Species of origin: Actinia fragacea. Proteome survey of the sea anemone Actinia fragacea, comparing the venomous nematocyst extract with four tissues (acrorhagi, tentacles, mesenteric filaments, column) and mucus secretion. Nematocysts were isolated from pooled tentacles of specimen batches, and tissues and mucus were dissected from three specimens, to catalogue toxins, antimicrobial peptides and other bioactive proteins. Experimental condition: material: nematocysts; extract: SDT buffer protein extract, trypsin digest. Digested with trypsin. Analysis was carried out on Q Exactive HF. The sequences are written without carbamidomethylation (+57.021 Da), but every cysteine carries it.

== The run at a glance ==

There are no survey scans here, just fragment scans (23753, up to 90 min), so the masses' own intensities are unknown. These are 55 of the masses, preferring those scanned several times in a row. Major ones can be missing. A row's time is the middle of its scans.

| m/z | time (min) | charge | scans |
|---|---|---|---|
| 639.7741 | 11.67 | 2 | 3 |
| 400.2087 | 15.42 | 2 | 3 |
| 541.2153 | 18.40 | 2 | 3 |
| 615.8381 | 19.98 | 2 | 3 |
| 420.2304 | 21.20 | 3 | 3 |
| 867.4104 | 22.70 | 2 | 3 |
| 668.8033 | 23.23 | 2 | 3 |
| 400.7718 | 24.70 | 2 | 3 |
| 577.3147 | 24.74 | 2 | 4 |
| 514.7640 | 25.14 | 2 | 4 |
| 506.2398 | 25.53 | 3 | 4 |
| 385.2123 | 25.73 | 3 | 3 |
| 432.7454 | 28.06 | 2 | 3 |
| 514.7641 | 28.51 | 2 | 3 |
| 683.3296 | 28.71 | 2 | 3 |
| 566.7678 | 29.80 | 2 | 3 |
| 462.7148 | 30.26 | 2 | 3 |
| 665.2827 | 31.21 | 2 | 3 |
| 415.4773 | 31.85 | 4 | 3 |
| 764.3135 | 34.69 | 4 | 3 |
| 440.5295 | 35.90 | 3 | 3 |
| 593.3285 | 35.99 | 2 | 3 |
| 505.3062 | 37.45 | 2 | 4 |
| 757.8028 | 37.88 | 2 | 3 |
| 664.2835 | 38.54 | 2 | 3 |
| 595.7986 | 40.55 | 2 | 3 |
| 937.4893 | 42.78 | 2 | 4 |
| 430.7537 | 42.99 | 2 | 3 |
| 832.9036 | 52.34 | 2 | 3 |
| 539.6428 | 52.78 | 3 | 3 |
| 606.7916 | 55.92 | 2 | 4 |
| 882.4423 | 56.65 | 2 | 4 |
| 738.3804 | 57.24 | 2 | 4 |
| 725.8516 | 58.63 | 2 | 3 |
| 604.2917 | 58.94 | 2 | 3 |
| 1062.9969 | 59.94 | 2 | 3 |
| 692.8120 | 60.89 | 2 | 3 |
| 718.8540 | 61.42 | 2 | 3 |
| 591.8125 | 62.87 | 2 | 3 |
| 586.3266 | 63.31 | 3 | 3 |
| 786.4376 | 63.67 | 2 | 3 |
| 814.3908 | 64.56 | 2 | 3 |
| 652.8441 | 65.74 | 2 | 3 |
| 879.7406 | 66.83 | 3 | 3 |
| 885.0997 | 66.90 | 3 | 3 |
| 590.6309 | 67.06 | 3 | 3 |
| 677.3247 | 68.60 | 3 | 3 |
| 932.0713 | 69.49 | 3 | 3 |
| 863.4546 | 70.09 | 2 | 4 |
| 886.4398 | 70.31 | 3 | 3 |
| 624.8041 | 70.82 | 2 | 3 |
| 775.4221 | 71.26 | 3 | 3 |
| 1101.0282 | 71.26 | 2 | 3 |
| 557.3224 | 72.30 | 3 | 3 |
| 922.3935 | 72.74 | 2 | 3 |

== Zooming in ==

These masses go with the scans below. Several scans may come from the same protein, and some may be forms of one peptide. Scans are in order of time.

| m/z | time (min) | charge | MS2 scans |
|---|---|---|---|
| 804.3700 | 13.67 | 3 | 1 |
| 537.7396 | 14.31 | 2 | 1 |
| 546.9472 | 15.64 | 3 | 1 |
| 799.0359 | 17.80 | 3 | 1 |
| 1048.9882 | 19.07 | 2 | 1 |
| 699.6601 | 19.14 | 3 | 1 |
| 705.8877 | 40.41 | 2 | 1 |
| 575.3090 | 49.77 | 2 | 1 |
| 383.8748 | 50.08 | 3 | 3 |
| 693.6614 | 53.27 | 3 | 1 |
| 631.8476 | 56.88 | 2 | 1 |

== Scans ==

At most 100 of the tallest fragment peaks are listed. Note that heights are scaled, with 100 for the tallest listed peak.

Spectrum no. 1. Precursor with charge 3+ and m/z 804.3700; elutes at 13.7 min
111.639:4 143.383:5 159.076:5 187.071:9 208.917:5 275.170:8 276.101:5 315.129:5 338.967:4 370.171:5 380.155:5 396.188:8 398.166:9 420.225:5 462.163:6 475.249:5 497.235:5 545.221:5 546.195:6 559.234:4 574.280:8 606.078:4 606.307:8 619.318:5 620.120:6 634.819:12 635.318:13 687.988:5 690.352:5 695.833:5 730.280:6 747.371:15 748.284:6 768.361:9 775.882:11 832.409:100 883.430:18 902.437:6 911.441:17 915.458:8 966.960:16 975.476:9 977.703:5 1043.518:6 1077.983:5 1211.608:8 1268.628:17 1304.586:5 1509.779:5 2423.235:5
Proposed peptides:
1. GEAGM[Oxidation]QGTP[Oxidation]GPQGPAGAQGRP[Oxidation]GEAGK	75%
From: Collagen alpha-1(I) chain-like (LOC116295430, A0A6P8HUN6, Actinia tenebrosa), if the peptide is right
Matched peaks: y18^2 = 832.409 | y20^2 = 911.441 | y14 = 1268.628 | y21-NH3^2 = 966.960 | y16^2 = 747.371 | y14^2 iso1 = 635.318 | y14^2 = 634.819 | y17^2 = 775.882 | y21^2 = 975.476 | b5-CH4SO = 398.166 | b2 = 187.071 | y13^2 = 606.307 | y6 = 574.280 | int P[Oxidation]GPQ = 396.188 | y3 = 275.170 | y13 = 1211.608 | y9 = 915.458 | y20-H2O^2 = 902.437 | y11 = 1043.518 | b5 = 462.163 | b8-H2O = 730.280 | b8 = 748.284 | b4 = 315.129 | a2 = 159.076 | b15-CH4SO = 1304.586 | int M[Oxidation]Q = 276.101

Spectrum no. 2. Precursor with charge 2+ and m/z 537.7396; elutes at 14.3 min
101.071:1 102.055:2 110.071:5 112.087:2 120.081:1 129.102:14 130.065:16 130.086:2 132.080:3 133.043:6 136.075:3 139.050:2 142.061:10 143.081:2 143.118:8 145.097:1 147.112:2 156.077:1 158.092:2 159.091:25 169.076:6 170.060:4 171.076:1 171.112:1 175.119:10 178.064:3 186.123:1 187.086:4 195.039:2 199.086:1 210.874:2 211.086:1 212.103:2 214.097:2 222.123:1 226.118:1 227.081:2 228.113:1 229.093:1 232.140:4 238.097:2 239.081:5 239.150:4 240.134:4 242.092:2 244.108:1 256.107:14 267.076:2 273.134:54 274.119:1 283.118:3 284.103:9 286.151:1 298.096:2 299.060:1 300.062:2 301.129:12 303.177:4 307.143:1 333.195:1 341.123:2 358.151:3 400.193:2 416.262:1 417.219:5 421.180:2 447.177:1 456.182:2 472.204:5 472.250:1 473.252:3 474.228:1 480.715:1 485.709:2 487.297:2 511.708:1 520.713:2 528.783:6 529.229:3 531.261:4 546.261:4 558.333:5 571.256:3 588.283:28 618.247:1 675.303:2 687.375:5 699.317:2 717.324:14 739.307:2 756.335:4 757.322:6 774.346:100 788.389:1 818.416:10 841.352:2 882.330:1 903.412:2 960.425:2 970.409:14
Proposed peptides:
1. NWGEGNNAGR	99%
From: Uncharacterized protein LOC116303204 (LOC116303204, A0A6P8INV8, Actinia tenebrosa)
Matched peaks: y8 = 774.346 | a2 = 273.134 | y6 = 588.283 | immonium W = 159.091 | y7 = 717.324 | b2 = 301.129 | y1 = 175.119 | b2-NH3 = 284.103 | y8-NH3 = 757.322 | y4 = 417.219 | y9-NH3^2 = 472.204 | y3 = 303.177 | y2 = 232.140 | y5 = 531.261 | y8-H2O = 756.335 | b2-H2O = 283.118 | b3 = 358.151 | y6-NH3 = 571.256 | precursor-NH3^2 = 529.229 | y4-NH3 = 400.193 | y1-NH3 = 158.092 | y9 = 960.425 | y7-H2O = 699.317 | immonium R-NH3 = 112.087 | immonium E = 102.055 | b3-NH3 = 341.123 | int NN = 229.093 | y3-NH3 = 286.151 | y9^2 = 480.715 | int WG = 244.108

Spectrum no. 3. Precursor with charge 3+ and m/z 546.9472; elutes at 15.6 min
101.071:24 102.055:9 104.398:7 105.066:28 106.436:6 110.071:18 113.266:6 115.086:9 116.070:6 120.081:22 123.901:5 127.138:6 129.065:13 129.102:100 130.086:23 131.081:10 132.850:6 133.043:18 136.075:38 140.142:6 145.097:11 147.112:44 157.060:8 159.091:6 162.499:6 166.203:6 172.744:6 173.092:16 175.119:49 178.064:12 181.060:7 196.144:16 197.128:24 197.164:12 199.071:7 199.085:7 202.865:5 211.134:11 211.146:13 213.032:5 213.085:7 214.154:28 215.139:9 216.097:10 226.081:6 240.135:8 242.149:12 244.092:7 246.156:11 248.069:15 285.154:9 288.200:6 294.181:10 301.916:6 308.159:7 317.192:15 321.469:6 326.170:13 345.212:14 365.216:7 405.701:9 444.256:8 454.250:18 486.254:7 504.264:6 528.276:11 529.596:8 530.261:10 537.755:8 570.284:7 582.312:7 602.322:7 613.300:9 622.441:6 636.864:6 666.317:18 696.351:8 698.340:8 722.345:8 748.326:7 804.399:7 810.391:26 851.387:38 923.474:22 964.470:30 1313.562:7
Proposed peptides:
1. QITASSQLNNQHAAR	99%
From: Uncharacterized protein LOC116296305 (LOC116296305, A0A6P8I638, Actinia tenebrosa)
Matched peaks: y1 = 175.119 | a2 = 214.154 | y7 = 810.391 | a1 = 101.071 | y8 = 923.474 | y4 = 454.250 | immonium H = 110.071 | y3 = 317.192 | b3-NH3 = 326.170 | b2 = 242.149 | y2 = 246.156 | y7^2 = 405.701 | y11^2 = 613.300 | b7-H2O = 698.340 | y6 = 696.351 | y5 = 582.312 | b6-H2O = 570.284 | y14^3 = 504.264

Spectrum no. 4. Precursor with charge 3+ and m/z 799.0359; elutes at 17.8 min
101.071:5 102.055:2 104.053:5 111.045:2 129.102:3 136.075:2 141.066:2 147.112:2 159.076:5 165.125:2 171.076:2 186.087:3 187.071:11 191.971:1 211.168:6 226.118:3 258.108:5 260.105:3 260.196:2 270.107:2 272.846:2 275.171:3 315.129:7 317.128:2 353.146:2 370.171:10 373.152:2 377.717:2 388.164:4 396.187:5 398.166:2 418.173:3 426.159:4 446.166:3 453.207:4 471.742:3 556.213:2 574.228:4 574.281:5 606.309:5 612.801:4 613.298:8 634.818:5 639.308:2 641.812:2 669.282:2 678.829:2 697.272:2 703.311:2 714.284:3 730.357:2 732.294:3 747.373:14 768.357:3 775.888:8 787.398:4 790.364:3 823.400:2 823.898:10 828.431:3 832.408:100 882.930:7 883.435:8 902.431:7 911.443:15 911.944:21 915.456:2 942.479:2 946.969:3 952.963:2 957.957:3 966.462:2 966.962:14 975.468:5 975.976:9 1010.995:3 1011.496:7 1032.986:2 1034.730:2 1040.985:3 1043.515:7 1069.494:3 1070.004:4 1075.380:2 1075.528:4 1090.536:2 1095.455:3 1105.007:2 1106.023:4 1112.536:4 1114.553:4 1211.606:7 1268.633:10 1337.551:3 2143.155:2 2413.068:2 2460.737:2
Proposed peptides:
1. GEAGMQGTP[Oxidation]GPQGPAGAQGRP[Oxidation]GEAGK	75%
From: Collagen alpha-1(I) chain-like (LOC116295430, A0A6P8HUN6, Actinia tenebrosa), if the peptide is right
Matched peaks: y18^2 = 832.408 | y20^2 iso1 = 911.944 | y20^2 = 911.443 | y16^2 = 747.373 | y21-NH3^2 = 966.962 | b2 = 187.071 | y18-NH3^2 = 823.898 | y14 = 1268.633 | y21^2 iso1 = 975.976 | y17^2 = 775.888 | y19^2 iso1 = 883.435 | b4 = 315.129 | y13 = 1211.606 | y19^2 = 882.930 | y11 = 1043.515 | y21^2 = 975.468 | y14^2 = 634.818 | y6 = 574.281 | b3 = 258.108 | int P[Oxidation]GPQ = 396.187 | immonium Q = 101.071 | immonium M = 104.053 | y13^2 = 606.309 | a2 = 159.076 | y23^2 iso1 = 1070.004 | int P[Oxidation]GPQG = 453.207 | b6 = 574.228 | y8 = 787.398 | int AGMQ = 388.164 | y12 = 1114.553 | b8-H2O = 714.284 | int QG = 186.087 | int PQ = 226.118 | y1-H2O = 129.102 | b8 = 732.294 | y3 = 275.171 | int MQ = 260.105 | y22^2 = 1040.985 | y23^2 = 1069.494 | b5 = 446.166 | a5 = 418.173 | y1 = 147.112 | y21-H2O^2 = 966.462 | int GMQ = 317.128 | y24^2 = 1105.007 | y9 = 915.456 | immonium E = 102.055 | y18-H2O^2 = 823.400 | b6-H2O = 556.213 | int P[Oxidation]G = 171.076

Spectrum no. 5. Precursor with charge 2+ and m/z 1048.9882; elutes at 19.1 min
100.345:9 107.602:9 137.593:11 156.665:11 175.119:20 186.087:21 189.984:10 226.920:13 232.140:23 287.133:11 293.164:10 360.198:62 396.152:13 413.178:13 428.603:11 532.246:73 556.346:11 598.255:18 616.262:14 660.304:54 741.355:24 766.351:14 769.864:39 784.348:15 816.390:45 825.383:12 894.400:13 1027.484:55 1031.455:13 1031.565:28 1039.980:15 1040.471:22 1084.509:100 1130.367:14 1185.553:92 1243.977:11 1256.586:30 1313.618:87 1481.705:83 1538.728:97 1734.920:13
Proposed peptides:
1. GQTGSQGPAGATGPNGVQGDQGR	99%
From: Collagen alpha-1(I) chain-like (LOC116295430, A0A6P8HUN6, Actinia tenebrosa)
Matched peaks: y11 = 1084.509 | y17 = 1538.728 | y12 = 1185.553 | y14 = 1313.618 | y16 = 1481.705 | y5 = 532.246 | y3 = 360.198 | y10 = 1027.484 | y6 = 660.304 | y8 = 816.390 | y17^2 = 769.864 | y13 = 1256.586 | y16^2 = 741.355 | y2 = 232.140 | precursor-NH3^2 = 1040.471 | b2 = 186.087 | y1 = 175.119 | b7-H2O = 598.255 | b9 = 784.348 | precursor-H2O^2 = 1039.980 | b7 = 616.262 | b9-H2O = 766.351 | b11-H2O = 894.400 | b5-H2O = 413.178 | y18-NH3^2 = 825.383 | b3 = 287.133

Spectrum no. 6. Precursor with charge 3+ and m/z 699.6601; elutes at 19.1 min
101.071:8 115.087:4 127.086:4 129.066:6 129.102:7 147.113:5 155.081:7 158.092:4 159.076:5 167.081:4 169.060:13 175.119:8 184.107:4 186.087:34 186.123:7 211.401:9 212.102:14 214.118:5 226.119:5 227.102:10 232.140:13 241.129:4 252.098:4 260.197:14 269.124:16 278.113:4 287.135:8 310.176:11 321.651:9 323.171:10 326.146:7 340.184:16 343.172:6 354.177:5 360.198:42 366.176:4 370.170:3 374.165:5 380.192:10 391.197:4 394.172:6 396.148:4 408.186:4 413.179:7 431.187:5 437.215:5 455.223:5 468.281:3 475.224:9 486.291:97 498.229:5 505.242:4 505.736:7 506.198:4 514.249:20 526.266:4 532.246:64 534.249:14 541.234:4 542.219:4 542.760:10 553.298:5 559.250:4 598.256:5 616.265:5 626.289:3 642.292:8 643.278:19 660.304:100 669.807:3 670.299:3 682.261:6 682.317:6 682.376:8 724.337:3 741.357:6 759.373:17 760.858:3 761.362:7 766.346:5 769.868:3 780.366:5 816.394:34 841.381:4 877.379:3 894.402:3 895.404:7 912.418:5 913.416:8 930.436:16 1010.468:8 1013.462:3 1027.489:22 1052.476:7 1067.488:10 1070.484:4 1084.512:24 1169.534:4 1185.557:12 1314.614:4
The same neutral mass as scan 5, in a different charge state and at about the same time. Recurring here: that scan's y5, y6, y8, y10, y11, y12, y16^2 and y17^2.
Proposed peptides:
1. GQTGSQGPAGATGPNGVQGDQGR	99%
From: Collagen alpha-1(I) chain-like (LOC116295430, A0A6P8HUN6, Actinia tenebrosa)
Matched peaks: y6 = 660.304 | y5 = 532.246 | y3 = 360.198 | b2 = 186.087 | y8 = 816.394 | y11 = 1084.512 | y10 = 1027.489 | y10^2 = 514.249 | y6-NH3 = 643.278 | y7 = 759.373 | b3-H2O = 269.124 | y9 = 930.436 | int PN = 212.102 | y11-NH3^2 = 534.249 | b2-NH3 = 169.060 | y2 = 232.140 | y12 = 1185.557 | y11^2 = 542.760 | y7^2 = 380.192 | y11-NH3 = 1067.488 | y6-H2O^2 = 321.651 | y4 = 475.224 | y1 = 175.119 | immonium Q = 101.071 | y9-NH3 = 913.416 | y6-H2O = 642.292 | b3 = 287.135 | y10-NH3 = 1010.468 | y10-NH3^2 = 505.736 | b5-H2O = 413.179 | b13-H2O = 1052.476 | b4-H2O = 326.146 | int GP = 155.081 | y3-NH3 = 343.172 | int AG = 129.066 | y16^2 = 741.357 | b9-H2O = 766.346 | int GPA = 226.119 | b11 = 912.418 | b7 = 616.265 | b7-H2O = 598.256 | int QGPA = 354.177 | int TG = 159.076 | int QTGS = 374.165 | int PAGATG = 455.223 | b5 = 431.187 | b6 = 559.250 | int PN-CO = 184.107 | a2 = 158.092 | b10 = 841.381 | int GP-CO = 127.086 | b13 = 1070.484 | b6-H2O = 541.234 | y10-H2O^2 = 505.242 | b6-NH3 = 542.219 | y17^2 = 769.868 | int SQGP = 370.170 | b12 = 1013.462 | b11-H2O = 894.402 | y17-H2O^2 = 760.858

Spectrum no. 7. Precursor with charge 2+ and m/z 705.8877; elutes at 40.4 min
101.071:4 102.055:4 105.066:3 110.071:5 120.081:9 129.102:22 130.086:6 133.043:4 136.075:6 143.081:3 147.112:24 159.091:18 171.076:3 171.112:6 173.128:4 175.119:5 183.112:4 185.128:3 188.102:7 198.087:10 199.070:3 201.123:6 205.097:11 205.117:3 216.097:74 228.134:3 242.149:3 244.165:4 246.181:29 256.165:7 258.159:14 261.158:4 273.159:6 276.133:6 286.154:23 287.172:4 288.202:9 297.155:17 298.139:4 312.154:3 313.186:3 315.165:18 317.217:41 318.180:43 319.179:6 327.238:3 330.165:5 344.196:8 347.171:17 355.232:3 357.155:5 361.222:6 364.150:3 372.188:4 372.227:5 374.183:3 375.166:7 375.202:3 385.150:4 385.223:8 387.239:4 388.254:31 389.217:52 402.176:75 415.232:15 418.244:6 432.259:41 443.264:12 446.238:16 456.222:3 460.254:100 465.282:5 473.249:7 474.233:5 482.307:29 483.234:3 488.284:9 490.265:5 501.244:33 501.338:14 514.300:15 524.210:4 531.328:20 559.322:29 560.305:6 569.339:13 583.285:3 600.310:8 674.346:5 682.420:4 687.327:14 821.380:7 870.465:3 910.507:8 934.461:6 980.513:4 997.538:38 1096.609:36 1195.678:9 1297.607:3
Proposed peptides:
1. NTVVSNNLSPPIR	99%
From: Uncharacterized protein LOC116296305 (LOC116296305, A0A6P8I638, Actinia tenebrosa)
Matched peaks: b2 = 216.097 | y9 = 997.538 | y10 = 1096.609 | y4 = 482.307 | b3 = 315.165 | b3-H2O = 297.155 | y5 = 569.339 | b2-H2O = 198.087 | y2 = 288.202 | y11 = 1195.678 | y8 = 910.507 | a2 = 188.102 | y1 = 175.119 | y9-H2O^2 = 490.265 | y4-NH3 = 465.282 | y6 = 682.420 | b3-NH3 = 298.139 | a3 = 287.172 | y9-NH3 = 980.513 | b2-NH3 = 199.070

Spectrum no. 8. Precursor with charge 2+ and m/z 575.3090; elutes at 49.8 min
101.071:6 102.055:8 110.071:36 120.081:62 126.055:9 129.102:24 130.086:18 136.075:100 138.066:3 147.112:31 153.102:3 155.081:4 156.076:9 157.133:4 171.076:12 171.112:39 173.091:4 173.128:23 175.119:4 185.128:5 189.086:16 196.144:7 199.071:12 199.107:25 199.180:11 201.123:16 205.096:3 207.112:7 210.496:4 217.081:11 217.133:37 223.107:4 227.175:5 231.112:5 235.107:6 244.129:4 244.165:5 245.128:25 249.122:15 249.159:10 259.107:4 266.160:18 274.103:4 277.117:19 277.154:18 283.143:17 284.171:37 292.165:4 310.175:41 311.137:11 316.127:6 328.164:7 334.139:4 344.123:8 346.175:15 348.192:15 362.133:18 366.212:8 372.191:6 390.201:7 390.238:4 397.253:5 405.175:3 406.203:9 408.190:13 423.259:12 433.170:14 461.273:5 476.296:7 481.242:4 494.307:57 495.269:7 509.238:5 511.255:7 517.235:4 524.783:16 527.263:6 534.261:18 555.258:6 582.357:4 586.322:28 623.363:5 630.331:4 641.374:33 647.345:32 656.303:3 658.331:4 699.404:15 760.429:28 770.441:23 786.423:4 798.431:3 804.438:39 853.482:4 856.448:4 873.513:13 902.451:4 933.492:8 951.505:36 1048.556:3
Proposed peptides:
1. TPFYFPLHK	99%
From: Uncharacterized protein LOC116303204 (LOC116303204, A0A6P8INV8, Actinia tenebrosa)
Matched peaks: immonium Y = 136.075 | immonium F = 120.081 | y4 = 494.307 | a2 = 171.112 | y6 = 804.438 | int PF-CO = 217.133 | y2 = 284.171 | y7 = 951.505 | immonium H = 110.071 | y5 = 641.374 | y1 = 147.112 | int PF = 245.128 | b2 = 199.107 | y1-H2O = 129.102 | y1-NH3 = 130.086 | y2-H2O = 266.160 | int FY-CO = 283.143 | y8^2 = 524.783 | b3 = 346.175 | int PFY = 408.190 | int FY = 311.137 | b3-H2O = 328.164 | int FPLH = 495.269 | y4-H2O = 476.296 | int PFYF = 555.258 | b4 = 509.238 | y3 = 397.253 | a4 = 481.242 | y8 = 1048.556 | b5 = 656.303
Probable second peptide in the scan: ESYAIYIYK (2+, m/z 575.30): b2 = 217.081 | y2 = 310.175 | y3 = 423.259 | y4 = 586.322 | y5 = 699.404 | y6 = 770.441

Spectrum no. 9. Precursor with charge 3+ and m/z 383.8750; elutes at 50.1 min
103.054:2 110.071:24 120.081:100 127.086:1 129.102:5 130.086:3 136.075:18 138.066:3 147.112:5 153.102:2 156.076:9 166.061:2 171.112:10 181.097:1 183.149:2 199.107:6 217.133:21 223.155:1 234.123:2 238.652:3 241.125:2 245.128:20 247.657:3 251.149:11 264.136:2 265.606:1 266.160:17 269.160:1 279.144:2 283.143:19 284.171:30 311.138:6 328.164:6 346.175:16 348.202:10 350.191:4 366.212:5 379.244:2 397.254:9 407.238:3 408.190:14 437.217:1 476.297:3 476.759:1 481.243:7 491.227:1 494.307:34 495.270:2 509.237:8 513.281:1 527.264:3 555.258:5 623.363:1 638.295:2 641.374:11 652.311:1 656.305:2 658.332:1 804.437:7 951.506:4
The same neutral mass as scan 8, at another charge and at about the same time. The peaks in common include that scan's b5, y1, y2, y3, y4, y5, y6 and y7.
Proposed peptides:
1. TPFYFPLHK	98%
From: Uncharacterized protein LOC116303204 (LOC116303204, A0A6P8INV8, Actinia tenebrosa)
Matched peaks: immonium F = 120.081 | y4 = 494.307 | y2 = 284.171 | immonium H = 110.071 | int PF-CO = 217.133 | int PF = 245.128 | int FY-CO = 283.143 | immonium Y = 136.075 | y2-H2O = 266.160 | b3 = 346.175 | int PFY = 408.190 | y5 = 641.374 | int LH = 251.149 | int PLH = 348.202 | a2 = 171.112 | y3 = 397.254 | b4 = 509.237 | a4 = 481.243 | y6 = 804.437 | b2 = 199.107 | int FY = 311.138 | b3-H2O = 328.164 | y1-H2O = 129.102 | y1 = 147.112 | int PFYF = 555.258 | y8^3 = 350.191 | y7 = 951.506 | y1-NH3 = 130.086 | y4^2 = 247.657 | y4-H2O = 476.297 | b5-H2O = 638.295 | y3-H2O = 379.244 | b5 = 656.305 | int FPLH = 495.270 | b2-H2O = 181.097 | int PFYFP = 652.311 | b4-H2O = 491.227 | int LH-CO = 223.155

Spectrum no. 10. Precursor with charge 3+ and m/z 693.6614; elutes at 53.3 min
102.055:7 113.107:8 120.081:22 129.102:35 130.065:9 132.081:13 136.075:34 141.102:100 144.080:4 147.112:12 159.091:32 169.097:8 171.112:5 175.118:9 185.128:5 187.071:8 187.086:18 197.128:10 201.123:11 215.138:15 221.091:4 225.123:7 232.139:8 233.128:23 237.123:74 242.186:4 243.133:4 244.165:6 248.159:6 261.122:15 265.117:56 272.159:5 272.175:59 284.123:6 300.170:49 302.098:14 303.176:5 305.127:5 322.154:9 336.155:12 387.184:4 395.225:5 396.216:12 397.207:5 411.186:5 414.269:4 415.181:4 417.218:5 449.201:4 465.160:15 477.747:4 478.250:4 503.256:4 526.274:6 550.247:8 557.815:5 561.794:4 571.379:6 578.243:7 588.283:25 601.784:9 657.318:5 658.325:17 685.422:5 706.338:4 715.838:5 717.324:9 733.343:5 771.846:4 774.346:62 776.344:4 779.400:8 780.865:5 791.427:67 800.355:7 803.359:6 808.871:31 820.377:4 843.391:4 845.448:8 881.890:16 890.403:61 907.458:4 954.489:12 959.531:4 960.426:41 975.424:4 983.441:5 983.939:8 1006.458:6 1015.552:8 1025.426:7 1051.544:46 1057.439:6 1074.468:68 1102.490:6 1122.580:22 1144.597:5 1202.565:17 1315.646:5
Against scan 2, this peptide measures about 1004.50 Da heavier. The peaks in common include scan 2's y1, y2, y3, y4, y6, y7, y8 and y9.
Proposed peptides:
1. IWYGEDLKNWGEGNNAGR	99%
From: Uncharacterized protein LOC116303204 (LOC116303204, A0A6P8INV8, Actinia tenebrosa)
Matched peaks: y10 = 1074.468 | y8 = 774.346 | y16^2 = 890.403 | a2 = 272.175 | b2 = 300.170 | y9 = 960.426 | immonium Y = 136.075 | immonium W = 159.091 | y15^2 = 808.871 | y6 = 588.283 | y11 = 1202.565 | y12^2 = 658.325 | y16-NH3^2 = 881.890 | int YGED = 465.160 | int GED = 302.098 | y7 = 717.324 | y1 = 175.118 | y11^2 = 601.784 | y2 = 232.139 | y17^2 iso1 = 983.939 | y15-NH3^2 = 800.355 | immonium E = 102.055 | y10-NH3 = 1057.439 | y13^2 = 715.838 | y3 = 303.176 | y12 = 1315.646 | y17^2 = 983.441 | y4 = 417.218 | int GEDL = 415.181 | b8^2 = 503.256 | y14-NH3^2 = 771.846

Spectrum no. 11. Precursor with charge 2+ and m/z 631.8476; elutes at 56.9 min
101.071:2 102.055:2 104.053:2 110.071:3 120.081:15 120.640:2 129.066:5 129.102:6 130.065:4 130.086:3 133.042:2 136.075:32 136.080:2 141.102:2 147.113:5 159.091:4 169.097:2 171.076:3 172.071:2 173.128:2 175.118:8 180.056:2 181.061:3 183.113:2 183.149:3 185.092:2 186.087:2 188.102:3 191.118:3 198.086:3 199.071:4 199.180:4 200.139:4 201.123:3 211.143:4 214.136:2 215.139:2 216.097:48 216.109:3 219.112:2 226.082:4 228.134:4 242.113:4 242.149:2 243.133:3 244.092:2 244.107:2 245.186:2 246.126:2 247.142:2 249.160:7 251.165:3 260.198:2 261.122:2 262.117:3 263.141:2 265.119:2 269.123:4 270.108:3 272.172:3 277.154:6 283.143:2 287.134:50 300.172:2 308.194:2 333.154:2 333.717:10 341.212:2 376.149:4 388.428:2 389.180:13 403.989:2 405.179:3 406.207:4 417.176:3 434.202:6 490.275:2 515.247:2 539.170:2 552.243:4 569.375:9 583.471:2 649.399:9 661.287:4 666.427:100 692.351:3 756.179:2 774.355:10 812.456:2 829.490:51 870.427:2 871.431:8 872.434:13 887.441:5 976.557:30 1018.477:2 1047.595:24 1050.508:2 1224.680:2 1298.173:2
Proposed peptides:
1. TNAFYPPIIAR	99%
From: Uncharacterized protein LOC116296305 (LOC116296305, A0A6P8I638, Actinia tenebrosa)
Matched peaks: y6 = 666.427 | y7 = 829.490 | b3 = 287.134 | b2 = 216.097 | immonium Y = 136.075 | y8 = 976.557 | y9 = 1047.595 | immonium F = 120.081 | y6^2 = 333.717 | y5 = 569.375 | y6-NH3 = 649.399 | y1 = 175.118 | b4 = 434.202 | a4 = 406.207 | b2-NH3 = 199.071 | b3-H2O = 269.123 | int PI = 211.143 | int AF-CO = 191.118 | int PI-CO = 183.149 | b2-H2O = 198.086 | a2 = 188.102 | b3-NH3 = 270.108 | b4-NH3 = 417.176 | int AF = 219.112 | int NA = 186.087 | y7-NH3 = 812.456 | int PPI = 308.194 | int NAF = 333.154 | int YP = 261.122

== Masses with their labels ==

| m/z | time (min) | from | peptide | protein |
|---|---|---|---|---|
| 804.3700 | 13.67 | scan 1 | GEAGM[Oxidation]QGTP[Oxidation]GPQGPAGAQGRP[Oxidation]GEAGK (uncertain) | Collagen alpha-1(I) chain-like (A0A6P8HUN6), if the peptide is right |
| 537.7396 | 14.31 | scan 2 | NWGEGNNAGR | Uncharacterized protein LOC116303204 (A0A6P8INV8) |
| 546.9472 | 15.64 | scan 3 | QITASSQLNNQHAAR | Uncharacterized protein LOC116296305 (A0A6P8I638) |
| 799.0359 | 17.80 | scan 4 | GEAGMQGTP[Oxidation]GPQGPAGAQGRP[Oxidation]GEAGK (uncertain) | Collagen alpha-1(I) chain-like (A0A6P8HUN6), if the peptide is right |
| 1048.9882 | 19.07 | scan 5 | GQTGSQGPAGATGPNGVQGDQGR | Collagen alpha-1(I) chain-like (A0A6P8HUN6) |
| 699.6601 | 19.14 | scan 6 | GQTGSQGPAGATGPNGVQGDQGR | Collagen alpha-1(I) chain-like (A0A6P8HUN6) |
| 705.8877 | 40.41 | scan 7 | NTVVSNNLSPPIR | Uncharacterized protein LOC116296305 (A0A6P8I638) |
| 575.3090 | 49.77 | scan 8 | TPFYFPLHK | Uncharacterized protein LOC116303204 (A0A6P8INV8) |
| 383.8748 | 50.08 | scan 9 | TPFYFPLHK | Uncharacterized protein LOC116303204 (A0A6P8INV8) |
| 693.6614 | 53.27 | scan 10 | IWYGEDLKNWGEGNNAGR | Uncharacterized protein LOC116303204 (A0A6P8INV8) |
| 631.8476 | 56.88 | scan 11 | TNAFYPPIIAR | Uncharacterized protein LOC116296305 (A0A6P8I638) |

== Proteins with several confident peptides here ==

- Scans 2, 8, 9 and 10: 3 peptides of Uncharacterized protein LOC116303204 (LOC116303204, A0A6P8INV8, Actinia tenebrosa). These scans cover residues 165-173 and 177-194 of its 205 residues.
- Scans 3, 7 and 11: 3 peptides of Uncharacterized protein LOC116296305 (LOC116296305, A0A6P8I638, Actinia tenebrosa). These scans cover residues 213-223, 720-734 and 2351-2363 of its 2707 residues.